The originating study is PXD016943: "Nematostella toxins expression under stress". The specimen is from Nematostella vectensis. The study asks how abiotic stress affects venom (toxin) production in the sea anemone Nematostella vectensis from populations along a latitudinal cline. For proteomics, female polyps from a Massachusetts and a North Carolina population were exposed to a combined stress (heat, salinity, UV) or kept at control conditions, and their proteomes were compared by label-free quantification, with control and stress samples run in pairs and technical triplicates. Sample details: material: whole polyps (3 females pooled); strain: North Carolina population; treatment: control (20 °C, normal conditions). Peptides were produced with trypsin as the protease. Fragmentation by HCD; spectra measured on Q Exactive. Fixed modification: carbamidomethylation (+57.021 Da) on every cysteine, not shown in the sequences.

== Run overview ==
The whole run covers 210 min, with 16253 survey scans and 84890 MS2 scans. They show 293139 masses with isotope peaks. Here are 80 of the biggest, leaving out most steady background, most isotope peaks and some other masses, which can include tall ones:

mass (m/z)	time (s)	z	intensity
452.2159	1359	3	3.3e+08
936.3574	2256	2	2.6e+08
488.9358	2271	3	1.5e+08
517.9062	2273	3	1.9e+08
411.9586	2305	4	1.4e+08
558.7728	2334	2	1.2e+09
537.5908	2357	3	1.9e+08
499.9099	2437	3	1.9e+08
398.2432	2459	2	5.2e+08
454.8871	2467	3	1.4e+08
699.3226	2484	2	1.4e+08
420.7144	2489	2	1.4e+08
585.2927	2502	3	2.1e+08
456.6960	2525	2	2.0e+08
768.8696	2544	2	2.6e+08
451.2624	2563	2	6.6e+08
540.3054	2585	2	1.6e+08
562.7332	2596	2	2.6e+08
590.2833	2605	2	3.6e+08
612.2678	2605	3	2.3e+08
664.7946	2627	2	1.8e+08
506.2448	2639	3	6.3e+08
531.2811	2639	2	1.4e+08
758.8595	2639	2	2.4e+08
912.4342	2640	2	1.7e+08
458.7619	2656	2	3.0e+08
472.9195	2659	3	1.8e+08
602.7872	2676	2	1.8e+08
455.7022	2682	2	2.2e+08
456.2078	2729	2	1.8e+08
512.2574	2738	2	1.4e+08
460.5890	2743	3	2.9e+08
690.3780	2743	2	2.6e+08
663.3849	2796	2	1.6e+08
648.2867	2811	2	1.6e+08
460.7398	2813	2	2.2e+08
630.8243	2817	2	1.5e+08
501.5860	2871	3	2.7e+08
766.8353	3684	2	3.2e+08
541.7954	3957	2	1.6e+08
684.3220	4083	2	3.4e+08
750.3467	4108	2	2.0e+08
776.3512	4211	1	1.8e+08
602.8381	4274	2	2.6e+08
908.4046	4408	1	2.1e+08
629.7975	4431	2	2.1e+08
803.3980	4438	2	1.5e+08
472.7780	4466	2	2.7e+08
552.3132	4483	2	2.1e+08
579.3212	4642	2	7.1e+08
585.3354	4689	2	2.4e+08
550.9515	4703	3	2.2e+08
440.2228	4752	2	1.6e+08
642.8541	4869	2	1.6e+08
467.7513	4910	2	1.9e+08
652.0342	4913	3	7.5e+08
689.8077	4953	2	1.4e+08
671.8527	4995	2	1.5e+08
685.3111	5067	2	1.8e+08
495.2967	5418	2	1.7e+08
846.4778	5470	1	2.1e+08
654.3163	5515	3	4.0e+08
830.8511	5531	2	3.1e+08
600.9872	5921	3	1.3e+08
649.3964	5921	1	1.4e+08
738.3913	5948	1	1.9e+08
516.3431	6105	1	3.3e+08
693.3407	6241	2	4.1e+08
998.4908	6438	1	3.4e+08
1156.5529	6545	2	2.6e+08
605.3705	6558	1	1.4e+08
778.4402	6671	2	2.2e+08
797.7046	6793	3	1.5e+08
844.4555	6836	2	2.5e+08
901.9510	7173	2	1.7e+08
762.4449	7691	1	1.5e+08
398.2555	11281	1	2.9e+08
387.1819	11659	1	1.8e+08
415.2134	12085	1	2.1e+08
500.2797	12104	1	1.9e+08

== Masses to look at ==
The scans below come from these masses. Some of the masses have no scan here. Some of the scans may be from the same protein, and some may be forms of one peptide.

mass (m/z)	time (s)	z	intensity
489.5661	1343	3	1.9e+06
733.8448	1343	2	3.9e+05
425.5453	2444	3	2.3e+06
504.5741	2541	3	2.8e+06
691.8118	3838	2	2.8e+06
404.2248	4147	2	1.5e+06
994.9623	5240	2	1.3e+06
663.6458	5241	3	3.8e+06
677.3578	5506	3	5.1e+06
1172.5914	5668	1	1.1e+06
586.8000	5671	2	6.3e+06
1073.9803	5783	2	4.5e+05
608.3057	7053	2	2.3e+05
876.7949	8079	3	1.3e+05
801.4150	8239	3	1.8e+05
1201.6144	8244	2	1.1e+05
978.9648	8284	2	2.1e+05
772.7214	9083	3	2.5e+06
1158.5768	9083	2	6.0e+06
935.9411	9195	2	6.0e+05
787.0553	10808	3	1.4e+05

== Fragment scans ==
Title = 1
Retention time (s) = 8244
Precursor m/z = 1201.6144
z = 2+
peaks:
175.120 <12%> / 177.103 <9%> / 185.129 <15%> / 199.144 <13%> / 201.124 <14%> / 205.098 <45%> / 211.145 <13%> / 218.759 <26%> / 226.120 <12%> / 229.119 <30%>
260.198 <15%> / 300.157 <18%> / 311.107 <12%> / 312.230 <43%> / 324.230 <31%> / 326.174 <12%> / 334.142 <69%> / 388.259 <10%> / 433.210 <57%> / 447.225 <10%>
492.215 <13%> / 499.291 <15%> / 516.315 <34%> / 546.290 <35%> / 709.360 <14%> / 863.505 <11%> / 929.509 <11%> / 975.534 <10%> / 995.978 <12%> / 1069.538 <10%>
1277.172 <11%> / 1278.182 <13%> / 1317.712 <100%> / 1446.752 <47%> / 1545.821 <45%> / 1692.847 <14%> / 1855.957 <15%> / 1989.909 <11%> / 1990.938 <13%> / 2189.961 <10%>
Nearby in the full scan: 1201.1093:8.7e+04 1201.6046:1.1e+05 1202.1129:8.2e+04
Best match: GFEVLYM[Oxidation]VEPIDEYAIQQLK selected as M+1 - 0.99
Source protein: Histidine kinase/HSP90-like ATPase domain-containing protein (NEMVEDRAFT_v1g178640, A7RJ66)
Identified fragments: 177.103 a2; 185.129 internal AI; 201.124 internal EV-CO; 205.098 b2; 211.145 internal PI; 229.119 internal EV; 260.198 y2; 311.107 internal YM[Oxidation]; 326.174 internal VEP; 334.142 b3; 388.259 y3; 433.210 b4; 499.291 y4-NH3; 516.315 y4; 546.290 b5; 709.360 b6; 863.505 y7; 1317.712 y11; 1446.752 y12; 1545.821 y13; 1692.847 y14

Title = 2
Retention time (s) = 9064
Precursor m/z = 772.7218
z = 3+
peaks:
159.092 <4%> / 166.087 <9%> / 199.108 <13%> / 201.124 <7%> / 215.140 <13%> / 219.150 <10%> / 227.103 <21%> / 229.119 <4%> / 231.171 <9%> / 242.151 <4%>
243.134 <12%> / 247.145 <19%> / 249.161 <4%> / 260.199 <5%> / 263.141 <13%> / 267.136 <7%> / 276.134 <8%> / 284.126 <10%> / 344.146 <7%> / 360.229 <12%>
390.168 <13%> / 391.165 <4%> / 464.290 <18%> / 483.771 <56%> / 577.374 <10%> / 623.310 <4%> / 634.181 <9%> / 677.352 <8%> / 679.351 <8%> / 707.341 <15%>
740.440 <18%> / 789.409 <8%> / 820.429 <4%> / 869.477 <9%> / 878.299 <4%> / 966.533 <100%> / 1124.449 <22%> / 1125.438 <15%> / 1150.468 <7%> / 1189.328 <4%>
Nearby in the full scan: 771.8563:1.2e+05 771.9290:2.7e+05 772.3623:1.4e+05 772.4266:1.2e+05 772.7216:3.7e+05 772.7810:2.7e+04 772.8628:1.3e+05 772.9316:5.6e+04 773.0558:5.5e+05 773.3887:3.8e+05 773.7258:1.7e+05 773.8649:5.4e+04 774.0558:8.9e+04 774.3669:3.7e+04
Best match: VFIMDNCEDLIPEYLGFIK - 0.99
Source protein: Histidine kinase/HSP90-like ATPase domain-containing protein (NEMVEDRAFT_v1g178640, A7RJ66)
Identified fragments: 199.108 internal PE-CO; 201.124 internal DL-CO; 219.150 a2; 227.103 internal PE; 229.119 internal DL; 247.145 b2; 260.199 y2; 360.229 b3; 390.168 internal PEY; 464.290 y4; 483.771 y8(2+); 577.374 y5; 707.341 internal PEYLGF; 740.440 y6; 869.477 y7; 966.533 y8; 1124.449 b9

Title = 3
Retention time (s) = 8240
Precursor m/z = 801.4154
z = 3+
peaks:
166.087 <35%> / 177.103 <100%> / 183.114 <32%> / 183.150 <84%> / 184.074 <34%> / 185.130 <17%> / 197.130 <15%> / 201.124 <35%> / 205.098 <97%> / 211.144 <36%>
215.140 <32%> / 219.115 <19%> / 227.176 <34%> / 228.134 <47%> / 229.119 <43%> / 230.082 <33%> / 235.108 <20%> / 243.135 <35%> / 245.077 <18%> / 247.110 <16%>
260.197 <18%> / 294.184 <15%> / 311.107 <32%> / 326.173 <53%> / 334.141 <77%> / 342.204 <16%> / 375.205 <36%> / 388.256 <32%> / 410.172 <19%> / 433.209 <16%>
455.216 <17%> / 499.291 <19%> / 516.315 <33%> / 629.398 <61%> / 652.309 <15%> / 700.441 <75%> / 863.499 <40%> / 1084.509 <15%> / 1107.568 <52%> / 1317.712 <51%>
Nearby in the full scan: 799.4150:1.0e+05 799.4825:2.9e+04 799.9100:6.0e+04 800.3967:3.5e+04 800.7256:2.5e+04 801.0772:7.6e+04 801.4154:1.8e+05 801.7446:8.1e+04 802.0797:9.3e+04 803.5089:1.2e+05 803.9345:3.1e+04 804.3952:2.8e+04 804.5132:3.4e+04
Best match: GFEVLYM[Oxidation]VEPIDEYAIQQLK selected as M+1 - 0.99
Source protein: Histidine kinase/HSP90-like ATPase domain-containing protein (NEMVEDRAFT_v1g178640, A7RJ66)
Identified fragments: 177.103 a2; 183.150 internal PI-CO; 185.130 internal AI; 201.124 internal EV-CO; 205.098 b2; 211.144 internal PI; 219.115 internal M[Oxidation]V-CO; 229.119 internal EV; 235.108 internal YA; 245.077 internal DE; 247.110 internal M[Oxidation]V; 260.197 y2; 311.107 internal YM[Oxidation]; 326.173 internal VEP; 334.141 b3; 342.204 y6-NH3(2+); 388.256 y3; 410.172 internal YM[Oxidation]V; 433.209 b4; 455.216 internal EPID; 499.291 y4-NH3; 516.315 y4; 629.398 y5; 700.441 y6; 863.499 y7; 1084.509 b9; 1107.568 y9; 1317.712 y11

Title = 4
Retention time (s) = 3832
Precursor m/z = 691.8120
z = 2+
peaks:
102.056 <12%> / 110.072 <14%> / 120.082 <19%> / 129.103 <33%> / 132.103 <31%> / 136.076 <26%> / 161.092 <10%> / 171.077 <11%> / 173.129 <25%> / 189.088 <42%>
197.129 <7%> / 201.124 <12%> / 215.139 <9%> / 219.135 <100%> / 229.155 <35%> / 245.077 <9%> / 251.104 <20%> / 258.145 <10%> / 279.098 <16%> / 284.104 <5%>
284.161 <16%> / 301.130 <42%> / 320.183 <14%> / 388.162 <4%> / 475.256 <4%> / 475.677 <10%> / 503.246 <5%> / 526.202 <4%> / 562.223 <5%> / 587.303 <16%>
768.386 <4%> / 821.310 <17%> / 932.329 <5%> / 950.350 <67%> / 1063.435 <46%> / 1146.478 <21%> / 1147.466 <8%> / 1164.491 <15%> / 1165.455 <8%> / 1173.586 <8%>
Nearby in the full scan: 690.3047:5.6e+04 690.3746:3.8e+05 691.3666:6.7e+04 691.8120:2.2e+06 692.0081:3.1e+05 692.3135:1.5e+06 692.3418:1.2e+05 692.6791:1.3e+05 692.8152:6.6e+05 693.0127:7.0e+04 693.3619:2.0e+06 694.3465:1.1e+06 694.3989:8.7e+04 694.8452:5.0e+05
Best match: YHSSSSGDELTSL - 0.99
Source protein: Histidine kinase/HSP90-like ATPase domain-containing protein (NEMVEDRAFT_v1g178640, A7RJ66)
Identified fragments: 102.056 Imm-E; 110.072 Imm-H; 132.103 y1; 136.076 Imm-Y; 161.092 internal TS-CO; 171.077 internal TS-H2O; 189.088 internal TS; 197.129 internal LT-H2O; 201.124 y2-H2O; 215.139 internal LT; 219.135 y2; 245.077 internal DE; 301.130 b2; 320.183 y3; 388.162 b3; 475.677 b9(2+); 562.223 b5; 821.310 b8; 950.350 b9; 1063.435 b10; 1146.478 b11-H2O; 1164.491 b11

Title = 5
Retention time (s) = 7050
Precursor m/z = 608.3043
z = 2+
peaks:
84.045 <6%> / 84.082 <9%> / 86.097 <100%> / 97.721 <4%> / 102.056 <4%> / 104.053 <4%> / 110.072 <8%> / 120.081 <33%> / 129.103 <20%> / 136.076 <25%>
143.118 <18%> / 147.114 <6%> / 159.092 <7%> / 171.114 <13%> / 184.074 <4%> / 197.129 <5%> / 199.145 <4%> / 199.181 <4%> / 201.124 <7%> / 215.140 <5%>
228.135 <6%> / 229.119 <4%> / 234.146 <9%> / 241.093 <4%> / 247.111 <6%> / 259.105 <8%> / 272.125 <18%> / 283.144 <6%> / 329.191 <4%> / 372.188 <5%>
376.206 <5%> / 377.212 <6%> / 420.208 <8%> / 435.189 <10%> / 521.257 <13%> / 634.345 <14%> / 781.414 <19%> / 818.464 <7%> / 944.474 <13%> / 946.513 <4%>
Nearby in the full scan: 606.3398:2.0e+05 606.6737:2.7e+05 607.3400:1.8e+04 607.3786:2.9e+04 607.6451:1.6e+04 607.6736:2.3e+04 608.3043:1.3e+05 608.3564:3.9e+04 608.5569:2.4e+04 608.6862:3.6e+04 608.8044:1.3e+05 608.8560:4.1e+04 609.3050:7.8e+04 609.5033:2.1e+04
Best match: [Carbamyl]-DIYFITGESK - 0.80
Source protein: Histidine kinase/HSP90-like ATPase domain-containing protein (NEMVEDRAFT_v1g178640, A7RJ66), if the peptide is right
Identified fragments: 84.045 Imm-E-H2O; 84.082 Imm-K-NH3; 86.097 Imm-L/I; 102.056 Imm-E; 120.081 Imm-F; 129.103 y1-H2O; 136.076 Imm-Y; 147.114 y1; 197.129 internal IT-H2O; 215.140 internal IT; 234.146 y2; 272.125 b2; 420.208 y4; 435.189 b3; 521.257 y5; 634.345 y6; 781.414 y7; 944.474 y8

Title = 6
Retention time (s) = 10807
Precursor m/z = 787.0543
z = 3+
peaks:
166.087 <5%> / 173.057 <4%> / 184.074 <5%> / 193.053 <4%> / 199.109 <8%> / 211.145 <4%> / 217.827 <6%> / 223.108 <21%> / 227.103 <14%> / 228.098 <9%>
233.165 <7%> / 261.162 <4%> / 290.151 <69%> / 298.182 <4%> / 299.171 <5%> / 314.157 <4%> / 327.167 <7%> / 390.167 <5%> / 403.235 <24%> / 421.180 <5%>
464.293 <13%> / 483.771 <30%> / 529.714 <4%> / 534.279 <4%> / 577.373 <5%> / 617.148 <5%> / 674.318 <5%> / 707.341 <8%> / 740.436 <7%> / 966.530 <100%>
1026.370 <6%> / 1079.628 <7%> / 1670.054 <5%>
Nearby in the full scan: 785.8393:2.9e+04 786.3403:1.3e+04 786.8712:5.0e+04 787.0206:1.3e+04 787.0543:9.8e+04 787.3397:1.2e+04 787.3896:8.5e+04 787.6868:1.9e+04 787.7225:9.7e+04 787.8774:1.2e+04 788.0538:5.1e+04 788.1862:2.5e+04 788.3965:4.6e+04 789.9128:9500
Best match: [Carbamyl]-VFIMDNCEDLIPEYLGFIK - 0.40
Source protein: Histidine kinase/HSP90-like ATPase domain-containing protein (NEMVEDRAFT_v1g178640, A7RJ66), if the peptide is right
Identified fragments: 199.109 internal PE-CO; 211.145 internal IP; 227.103 internal PE; 233.165 internal FI-CO; 261.162 internal FI; 290.151 b2; 390.167 internal PEY; 403.235 b3; 464.293 y4; 483.771 y8(2+); 534.279 b4; 577.373 y5; 707.341 internal PEYLGF; 740.436 y6; 966.530 y8; 1079.628 y9

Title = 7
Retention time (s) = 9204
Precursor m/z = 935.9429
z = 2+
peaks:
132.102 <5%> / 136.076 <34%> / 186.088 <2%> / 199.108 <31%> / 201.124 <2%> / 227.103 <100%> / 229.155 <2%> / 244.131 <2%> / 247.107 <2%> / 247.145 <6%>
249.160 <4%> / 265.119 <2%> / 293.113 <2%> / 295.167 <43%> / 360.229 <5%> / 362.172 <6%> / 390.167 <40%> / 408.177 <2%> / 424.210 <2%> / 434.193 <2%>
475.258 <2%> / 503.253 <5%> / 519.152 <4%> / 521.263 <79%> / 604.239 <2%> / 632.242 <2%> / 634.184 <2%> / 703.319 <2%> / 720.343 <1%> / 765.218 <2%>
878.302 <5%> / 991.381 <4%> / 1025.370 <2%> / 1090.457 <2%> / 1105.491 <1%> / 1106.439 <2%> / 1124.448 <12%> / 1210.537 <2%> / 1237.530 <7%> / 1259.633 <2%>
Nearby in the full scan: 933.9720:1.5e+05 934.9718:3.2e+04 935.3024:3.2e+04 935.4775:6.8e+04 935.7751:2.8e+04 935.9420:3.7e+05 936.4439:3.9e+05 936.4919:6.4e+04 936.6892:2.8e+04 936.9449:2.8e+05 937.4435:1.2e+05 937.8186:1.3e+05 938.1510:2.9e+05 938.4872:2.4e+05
Relative to scan 2, this peptide measures about 445.27 Da lighter. The peaks in common include that scan's b2, b3 and b9. Shifted by that mass: that scan's y5 to 132.102 (y1 here), y6 to 295.167 (y2 here), y7 to 424.210 (y3 here), y8 to 521.263 (y4 here).
Best match: VFIMDNCEDLIPEYL - 0.99
Source protein: Histidine kinase/HSP90-like ATPase domain-containing protein (NEMVEDRAFT_v1g178640, A7RJ66)
Identified fragments: 132.102 y1; 136.076 Imm-Y; 199.108 internal PE-CO; 227.103 internal PE; 247.145 b2; 265.119 internal EY-CO; 293.113 internal EY; 295.167 y2; 360.229 b3; 390.167 internal PEY; 424.210 y3; 503.253 y4-H2O; 519.152 internal DNCE; 521.263 y4; 703.319 b6-NH3; 720.343 b6; 1106.439 b9-H2O; 1124.448 b9; 1237.530 b10

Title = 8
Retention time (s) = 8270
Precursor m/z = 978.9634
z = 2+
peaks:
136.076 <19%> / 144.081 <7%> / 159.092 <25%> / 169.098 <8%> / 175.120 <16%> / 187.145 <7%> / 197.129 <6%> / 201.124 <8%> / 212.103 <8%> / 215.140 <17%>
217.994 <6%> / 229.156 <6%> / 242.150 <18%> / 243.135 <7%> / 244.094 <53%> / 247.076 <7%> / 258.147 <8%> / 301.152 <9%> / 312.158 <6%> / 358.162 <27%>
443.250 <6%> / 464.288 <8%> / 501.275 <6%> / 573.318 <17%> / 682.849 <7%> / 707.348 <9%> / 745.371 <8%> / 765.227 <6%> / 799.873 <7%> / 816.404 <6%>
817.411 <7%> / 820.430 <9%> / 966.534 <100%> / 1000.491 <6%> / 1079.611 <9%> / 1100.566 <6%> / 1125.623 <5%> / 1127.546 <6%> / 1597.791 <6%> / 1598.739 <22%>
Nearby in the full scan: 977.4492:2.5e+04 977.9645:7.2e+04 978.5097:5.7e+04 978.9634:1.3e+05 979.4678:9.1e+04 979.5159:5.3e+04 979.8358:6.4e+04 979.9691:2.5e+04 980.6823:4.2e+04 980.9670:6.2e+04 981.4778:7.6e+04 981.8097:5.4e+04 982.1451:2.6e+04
Relative to scan 2, the neutral mass is about 359.23 Da lighter. Recurring here: that scan's y4 and y8. Moved by the same mass: scan 2's b9 to 765.227 (b6 here).
Best match: MDNCEDLIPEYLGFIK - 0.85
Source protein: Histidine kinase/HSP90-like ATPase domain-containing protein (NEMVEDRAFT_v1g178640, A7RJ66)
Identified fragments: 136.076 Imm-Y; 247.076 b2; 358.162 internal EDL; 464.288 y4; 707.348 internal PEYLGF; 765.227 b6; 966.534 y8; 1079.611 y9

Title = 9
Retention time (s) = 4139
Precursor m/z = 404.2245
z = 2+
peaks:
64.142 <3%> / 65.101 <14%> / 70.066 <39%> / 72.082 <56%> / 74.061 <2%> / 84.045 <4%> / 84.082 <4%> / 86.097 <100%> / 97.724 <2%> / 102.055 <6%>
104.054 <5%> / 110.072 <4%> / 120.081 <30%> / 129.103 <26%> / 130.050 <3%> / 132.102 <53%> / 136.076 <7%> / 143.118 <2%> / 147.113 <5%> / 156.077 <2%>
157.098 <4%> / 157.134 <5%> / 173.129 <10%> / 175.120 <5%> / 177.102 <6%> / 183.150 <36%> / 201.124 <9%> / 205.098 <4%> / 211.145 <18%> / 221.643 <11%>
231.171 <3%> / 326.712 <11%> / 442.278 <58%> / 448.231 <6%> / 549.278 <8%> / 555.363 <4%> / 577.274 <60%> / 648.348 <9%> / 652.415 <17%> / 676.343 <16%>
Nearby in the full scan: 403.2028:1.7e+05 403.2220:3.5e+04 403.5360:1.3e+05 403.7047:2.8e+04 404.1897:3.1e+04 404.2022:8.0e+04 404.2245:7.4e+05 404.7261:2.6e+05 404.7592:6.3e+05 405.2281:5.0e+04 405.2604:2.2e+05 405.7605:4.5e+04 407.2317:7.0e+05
Best match: SRGFEVL - 0.70
Source protein: Histidine kinase/HSP90-like ATPase domain-containing protein (NEMVEDRAFT_v1g178640, A7RJ66), if the peptide is right
Identified fragments: 72.082 Imm-V; 84.045 Imm-E-H2O; 86.097 Imm-L/I; 102.055 Imm-E; 120.081 Imm-F; 132.102 y1; 177.102 internal GF-CO; 205.098 internal GF; 231.171 y2; 448.231 b4; 549.278 a5; 577.274 b5; 648.348 a6; 676.343 b6

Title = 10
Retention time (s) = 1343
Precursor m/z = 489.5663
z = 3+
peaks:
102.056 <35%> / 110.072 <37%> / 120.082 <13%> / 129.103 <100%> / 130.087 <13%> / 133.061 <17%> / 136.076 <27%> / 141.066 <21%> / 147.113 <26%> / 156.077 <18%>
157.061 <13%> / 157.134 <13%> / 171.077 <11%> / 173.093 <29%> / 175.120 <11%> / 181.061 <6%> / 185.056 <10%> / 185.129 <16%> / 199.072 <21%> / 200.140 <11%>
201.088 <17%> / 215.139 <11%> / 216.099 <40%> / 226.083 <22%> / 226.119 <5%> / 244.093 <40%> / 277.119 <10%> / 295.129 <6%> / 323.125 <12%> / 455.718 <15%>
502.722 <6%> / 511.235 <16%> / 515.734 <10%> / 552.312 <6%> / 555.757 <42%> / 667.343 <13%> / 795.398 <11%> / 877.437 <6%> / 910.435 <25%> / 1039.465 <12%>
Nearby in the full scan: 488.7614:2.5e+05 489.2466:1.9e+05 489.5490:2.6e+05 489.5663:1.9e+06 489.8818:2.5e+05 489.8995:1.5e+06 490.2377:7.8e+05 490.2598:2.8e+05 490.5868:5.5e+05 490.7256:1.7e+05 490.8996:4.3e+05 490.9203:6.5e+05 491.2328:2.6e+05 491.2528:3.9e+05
Best match: NEIAEDQDNYKK - 0.99
Source protein: Histidine kinase/HSP90-like ATPase domain-containing protein (NEMVEDRAFT_v1g178640, A7RJ66)
Identified fragments: 102.056 Imm-E; 129.103 y1-H2O; 130.087 y1-NH3; 136.076 Imm-Y; 147.113 y1; 216.099 a2; 226.083 b2-H2O; 244.093 b2; 455.718 y7(2+); 511.235 y8-H2O(2+); 552.312 y4; 555.757 y9(2+); 667.343 y5; 795.398 y6; 910.435 y7; 1039.465 y8

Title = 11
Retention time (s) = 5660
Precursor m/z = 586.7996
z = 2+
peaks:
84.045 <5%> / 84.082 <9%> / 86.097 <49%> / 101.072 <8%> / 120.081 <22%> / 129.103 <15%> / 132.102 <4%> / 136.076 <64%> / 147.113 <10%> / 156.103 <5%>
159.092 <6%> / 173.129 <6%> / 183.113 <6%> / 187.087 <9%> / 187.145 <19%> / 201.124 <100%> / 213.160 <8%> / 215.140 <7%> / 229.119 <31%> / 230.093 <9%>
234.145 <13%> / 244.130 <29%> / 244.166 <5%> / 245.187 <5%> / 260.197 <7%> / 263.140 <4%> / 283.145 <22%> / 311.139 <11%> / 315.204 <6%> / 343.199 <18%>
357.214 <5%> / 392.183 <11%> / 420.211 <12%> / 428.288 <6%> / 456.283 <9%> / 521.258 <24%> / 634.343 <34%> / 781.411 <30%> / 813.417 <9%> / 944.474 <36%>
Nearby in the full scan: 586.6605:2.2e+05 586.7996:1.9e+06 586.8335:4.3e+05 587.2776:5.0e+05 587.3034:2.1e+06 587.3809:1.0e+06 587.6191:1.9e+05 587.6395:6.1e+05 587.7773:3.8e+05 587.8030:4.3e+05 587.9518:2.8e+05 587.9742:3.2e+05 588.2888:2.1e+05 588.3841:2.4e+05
Best match: DIYFITGESK - 0.99
Source protein: Histidine kinase/HSP90-like ATPase domain-containing protein (NEMVEDRAFT_v1g178640, A7RJ66)
Identified fragments: 84.045 Imm-E-H2O; 84.082 Imm-K-NH3; 86.097 Imm-L/I; 120.081 Imm-F; 129.103 y1-H2O; 136.076 Imm-Y; 147.113 y1; 187.145 internal IT-CO; 201.124 a2; 215.140 internal IT; 229.119 b2; 234.145 y2; 283.145 internal YF-CO; 311.139 internal YF; 392.183 b3; 420.211 y4; 521.258 y5; 634.343 y6; 781.411 y7; 944.474 y8

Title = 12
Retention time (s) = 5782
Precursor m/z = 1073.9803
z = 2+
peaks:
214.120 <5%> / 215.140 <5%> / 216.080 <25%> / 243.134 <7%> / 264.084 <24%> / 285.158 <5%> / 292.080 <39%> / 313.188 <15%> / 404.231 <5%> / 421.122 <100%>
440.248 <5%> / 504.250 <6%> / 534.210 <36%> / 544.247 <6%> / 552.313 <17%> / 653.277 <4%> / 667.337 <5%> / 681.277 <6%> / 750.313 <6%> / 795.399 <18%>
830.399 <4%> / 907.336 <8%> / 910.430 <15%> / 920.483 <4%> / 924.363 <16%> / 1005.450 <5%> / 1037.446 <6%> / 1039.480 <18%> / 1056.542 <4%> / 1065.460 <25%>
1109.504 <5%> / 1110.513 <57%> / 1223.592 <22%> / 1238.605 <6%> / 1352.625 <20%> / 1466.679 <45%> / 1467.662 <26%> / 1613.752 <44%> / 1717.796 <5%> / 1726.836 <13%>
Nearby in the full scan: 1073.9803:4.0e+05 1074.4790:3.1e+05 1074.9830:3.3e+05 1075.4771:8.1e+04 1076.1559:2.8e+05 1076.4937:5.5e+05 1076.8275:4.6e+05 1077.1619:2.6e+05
Relative to scan 10, the neutral mass is about 680.27 Da heavier. Recurring here: scan 10's y4, y5, y6, y7 and y8. Shifted by that mass: scan 10's b2 to 924.363 (b7 here).
Best match: CMELFNEIAEDQDNYKK - 0.99
Source protein: Histidine kinase/HSP90-like ATPase domain-containing protein (NEMVEDRAFT_v1g178640, A7RJ66)
Identified fragments: 215.140 internal EL-CO; 243.134 internal EL; 264.084 a2; 292.080 b2; 421.122 b3; 504.250 internal ELFN; 534.210 b4; 552.313 y4; 653.277 a5; 667.337 y5; 681.277 b5; 795.399 y6; 907.336 b7-NH3; 910.430 y7; 924.363 b7; 1037.446 b8; 1039.480 y8; 1065.460 p-NH3(2+); 1110.513 y9; 1223.592 y10; 1352.625 y11; 1466.679 y12; 1613.752 y13; 1726.836 y14

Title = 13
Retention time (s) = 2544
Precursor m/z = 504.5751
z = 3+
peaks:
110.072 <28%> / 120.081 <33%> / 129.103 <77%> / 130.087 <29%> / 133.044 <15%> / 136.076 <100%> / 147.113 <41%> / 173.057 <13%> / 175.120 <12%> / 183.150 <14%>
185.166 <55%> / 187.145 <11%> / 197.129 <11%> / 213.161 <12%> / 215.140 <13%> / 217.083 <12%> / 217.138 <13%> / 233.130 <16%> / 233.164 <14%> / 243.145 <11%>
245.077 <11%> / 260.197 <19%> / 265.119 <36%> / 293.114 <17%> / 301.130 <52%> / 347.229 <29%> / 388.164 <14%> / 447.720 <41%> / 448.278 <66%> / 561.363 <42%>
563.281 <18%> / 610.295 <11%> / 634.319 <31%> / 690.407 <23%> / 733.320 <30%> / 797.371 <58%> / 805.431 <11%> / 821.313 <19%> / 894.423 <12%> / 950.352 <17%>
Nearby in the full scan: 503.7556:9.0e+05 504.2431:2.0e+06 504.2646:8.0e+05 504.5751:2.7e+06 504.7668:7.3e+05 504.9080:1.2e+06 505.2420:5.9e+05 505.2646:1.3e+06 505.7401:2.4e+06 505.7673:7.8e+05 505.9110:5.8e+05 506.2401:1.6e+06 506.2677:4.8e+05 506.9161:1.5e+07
Best match: YHSSSSGDELTSLK selected as M+1 - 0.99
Source protein: Histidine kinase/HSP90-like ATPase domain-containing protein (NEMVEDRAFT_v1g178640, A7RJ66)
Identified fragments: 110.072 Imm-H; 129.103 y1-H2O; 130.087 y1-NH3; 136.076 Imm-Y; 147.113 y1; 173.057 internal GD; 187.145 internal LT-CO; 197.129 internal LT-H2O; 215.140 internal LT; 217.083 internal DE-CO; 245.077 internal DE; 260.197 y2; 301.130 b2; 347.229 y3; 388.164 b3; 448.278 y4; 561.363 y5; 690.407 y6; 805.431 y7; 821.313 b8; 950.352 b9

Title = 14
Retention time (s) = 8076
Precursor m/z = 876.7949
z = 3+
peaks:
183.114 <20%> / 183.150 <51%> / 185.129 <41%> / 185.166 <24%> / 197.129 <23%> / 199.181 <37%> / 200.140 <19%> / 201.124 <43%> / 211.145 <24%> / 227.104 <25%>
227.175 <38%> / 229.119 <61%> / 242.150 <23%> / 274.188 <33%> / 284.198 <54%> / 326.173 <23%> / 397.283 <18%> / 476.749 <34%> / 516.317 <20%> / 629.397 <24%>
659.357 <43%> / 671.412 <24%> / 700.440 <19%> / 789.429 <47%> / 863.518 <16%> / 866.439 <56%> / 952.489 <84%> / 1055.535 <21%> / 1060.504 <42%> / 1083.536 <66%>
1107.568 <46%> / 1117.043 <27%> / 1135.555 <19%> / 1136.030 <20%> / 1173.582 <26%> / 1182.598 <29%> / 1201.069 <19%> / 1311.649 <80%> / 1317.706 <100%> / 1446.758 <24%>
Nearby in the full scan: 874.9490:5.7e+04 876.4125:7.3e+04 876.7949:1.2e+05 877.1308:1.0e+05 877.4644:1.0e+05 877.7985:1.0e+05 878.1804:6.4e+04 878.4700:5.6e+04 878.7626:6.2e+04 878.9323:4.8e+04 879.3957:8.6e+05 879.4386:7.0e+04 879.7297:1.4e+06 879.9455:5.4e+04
Best match: SRGFEVLYMVEPIDEYAIQQLK - 0.90
Source protein: Histidine kinase/HSP90-like ATPase domain-containing protein (NEMVEDRAFT_v1g178640, A7RJ66)
Identified fragments: 183.150 internal PI-CO; 185.129 internal AI; 201.124 internal EV-CO; 211.145 internal PI; 227.104 internal EP; 229.119 internal EV; 242.150 internal IQ; 326.173 internal VEP; 476.749 b8(2+); 516.317 y4; 629.397 y5; 659.357 y11(2+); 700.440 y6; 789.429 b7; 952.489 b8; 1055.535 a9; 1083.536 b9; 1107.568 y9; 1182.598 b10; 1311.649 b11; 1317.706 y11; 1446.758 y12

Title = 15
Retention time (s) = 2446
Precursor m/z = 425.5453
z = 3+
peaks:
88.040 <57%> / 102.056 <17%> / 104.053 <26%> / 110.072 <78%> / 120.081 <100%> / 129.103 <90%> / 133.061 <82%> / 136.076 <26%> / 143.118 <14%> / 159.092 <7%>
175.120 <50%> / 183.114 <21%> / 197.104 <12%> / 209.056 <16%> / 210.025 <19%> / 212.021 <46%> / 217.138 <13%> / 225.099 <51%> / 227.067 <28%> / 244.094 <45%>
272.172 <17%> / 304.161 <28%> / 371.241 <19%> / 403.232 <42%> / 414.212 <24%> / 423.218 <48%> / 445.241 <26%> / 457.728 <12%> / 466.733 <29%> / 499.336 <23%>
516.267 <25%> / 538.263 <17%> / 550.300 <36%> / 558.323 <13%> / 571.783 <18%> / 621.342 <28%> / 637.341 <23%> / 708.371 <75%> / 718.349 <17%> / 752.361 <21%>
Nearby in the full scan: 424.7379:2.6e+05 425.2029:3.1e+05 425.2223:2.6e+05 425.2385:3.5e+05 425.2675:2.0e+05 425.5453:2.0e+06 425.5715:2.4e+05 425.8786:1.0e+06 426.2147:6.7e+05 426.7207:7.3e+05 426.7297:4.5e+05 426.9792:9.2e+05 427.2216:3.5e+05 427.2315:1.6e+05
Best match: DQVSHSAFVER - 0.99
Source protein: Histidine kinase/HSP90-like ATPase domain-containing protein (NEMVEDRAFT_v1g178640, A7RJ66)
Identified fragments: 88.040 a1; 102.056 Imm-E; 110.072 Imm-H; 120.081 Imm-F; 175.120 y1; 197.104 internal SH-CO; 225.099 internal SH; 227.067 b2-NH3; 244.094 b2; 304.161 y2; 403.232 y3; 414.212 y7-H2O(2+); 423.218 y7(2+); 457.728 y8-H2O(2+); 466.733 y8(2+); 516.267 y9(2+); 550.300 y4; 571.783 y10-NH3(2+); 621.342 y5; 708.371 y6

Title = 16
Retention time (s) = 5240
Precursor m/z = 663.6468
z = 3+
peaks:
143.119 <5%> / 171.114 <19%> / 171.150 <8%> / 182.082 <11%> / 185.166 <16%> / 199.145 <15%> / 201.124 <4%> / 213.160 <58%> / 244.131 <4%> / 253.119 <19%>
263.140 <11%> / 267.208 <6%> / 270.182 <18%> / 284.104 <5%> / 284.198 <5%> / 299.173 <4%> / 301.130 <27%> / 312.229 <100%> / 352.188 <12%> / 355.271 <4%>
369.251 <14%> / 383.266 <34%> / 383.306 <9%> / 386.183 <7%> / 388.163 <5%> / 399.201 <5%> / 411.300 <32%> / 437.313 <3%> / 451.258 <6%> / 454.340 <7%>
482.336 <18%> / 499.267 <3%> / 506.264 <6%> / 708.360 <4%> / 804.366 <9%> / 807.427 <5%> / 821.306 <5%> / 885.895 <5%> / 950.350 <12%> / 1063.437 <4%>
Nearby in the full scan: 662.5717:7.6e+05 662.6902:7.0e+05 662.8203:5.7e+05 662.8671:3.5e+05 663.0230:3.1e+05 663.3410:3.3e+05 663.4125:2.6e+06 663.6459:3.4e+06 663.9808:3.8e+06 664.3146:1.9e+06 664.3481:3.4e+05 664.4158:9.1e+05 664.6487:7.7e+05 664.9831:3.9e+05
Against scan 4, the neutral mass is about 606.31 Da heavier. The peaks in common include that scan's b2, b3, b8, b9 and b10.
Best match: YHSSSSGDELTSLKDYVT - 0.90
Source protein: Histidine kinase/HSP90-like ATPase domain-containing protein (NEMVEDRAFT_v1g178640, A7RJ66)
Identified fragments: 201.124 y2-H2O; 301.130 b2; 388.163 b3; 804.366 b15(2+); 807.427 y7-H2O; 821.306 b8; 885.895 b16(2+); 950.350 b9; 1063.437 b10

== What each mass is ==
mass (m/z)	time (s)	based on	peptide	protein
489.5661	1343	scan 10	NEIAEDQDNYKK	Histidine kinase/HSP90-like ATPase domain-containing protein (A7RJ66)
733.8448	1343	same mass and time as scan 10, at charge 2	NEIAEDQDNYKK	Histidine kinase/HSP90-like ATPase domain-containing protein (A7RJ66)
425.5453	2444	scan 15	DQVSHSAFVER	Histidine kinase/HSP90-like ATPase domain-containing protein (A7RJ66)
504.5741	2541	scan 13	YHSSSSGDELTSLK selected as M+1	Histidine kinase/HSP90-like ATPase domain-containing protein (A7RJ66)
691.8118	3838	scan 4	YHSSSSGDELTSL	Histidine kinase/HSP90-like ATPase domain-containing protein (A7RJ66)
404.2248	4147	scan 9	SRGFEVL (uncertain)	Histidine kinase/HSP90-like ATPase domain-containing protein (A7RJ66), if the peptide is right
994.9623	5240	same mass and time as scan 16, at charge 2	YHSSSSGDELTSLKDYVT	Histidine kinase/HSP90-like ATPase domain-containing protein (A7RJ66)
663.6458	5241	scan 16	YHSSSSGDELTSLKDYVT	Histidine kinase/HSP90-like ATPase domain-containing protein (A7RJ66)
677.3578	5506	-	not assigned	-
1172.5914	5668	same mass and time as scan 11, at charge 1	DIYFITGESK	Histidine kinase/HSP90-like ATPase domain-containing protein (A7RJ66)
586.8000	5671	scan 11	DIYFITGESK	Histidine kinase/HSP90-like ATPase domain-containing protein (A7RJ66)
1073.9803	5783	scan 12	CMELFNEIAEDQDNYKK	Histidine kinase/HSP90-like ATPase domain-containing protein (A7RJ66)
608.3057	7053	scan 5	[Carbamyl]-DIYFITGESK (uncertain)	Histidine kinase/HSP90-like ATPase domain-containing protein (A7RJ66), if the peptide is right
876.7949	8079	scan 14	SRGFEVLYMVEPIDEYAIQQLK	Histidine kinase/HSP90-like ATPase domain-containing protein (A7RJ66)
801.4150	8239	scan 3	GFEVLYM[Oxidation]VEPIDEYAIQQLK selected as M+1	Histidine kinase/HSP90-like ATPase domain-containing protein (A7RJ66)
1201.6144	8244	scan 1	GFEVLYM[Oxidation]VEPIDEYAIQQLK selected as M+1	Histidine kinase/HSP90-like ATPase domain-containing protein (A7RJ66)
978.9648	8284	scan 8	MDNCEDLIPEYLGFIK	Histidine kinase/HSP90-like ATPase domain-containing protein (A7RJ66)
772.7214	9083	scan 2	VFIMDNCEDLIPEYLGFIK	Histidine kinase/HSP90-like ATPase domain-containing protein (A7RJ66)
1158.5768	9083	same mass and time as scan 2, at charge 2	VFIMDNCEDLIPEYLGFIK	Histidine kinase/HSP90-like ATPase domain-containing protein (A7RJ66)
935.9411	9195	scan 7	VFIMDNCEDLIPEYL	Histidine kinase/HSP90-like ATPase domain-containing protein (A7RJ66)
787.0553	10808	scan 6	[Carbamyl]-VFIMDNCEDLIPEYLGFIK (only a guess)	Histidine kinase/HSP90-like ATPase domain-containing protein (A7RJ66), if the peptide is right

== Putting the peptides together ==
- Scans 1, 2, 3, 4, 7, 8, 10, 11, 12, 13, 14, 15 and 16: 12 peptides of Histidine kinase/HSP90-like ATPase domain-containing protein (NEMVEDRAFT_v1g178640, A7RJ66). These scans cover residues 362-380, 414-430, 459-476, 484-504 and 507-528 of its 727 residues. Scans 5, 6 and 9 may belong here too.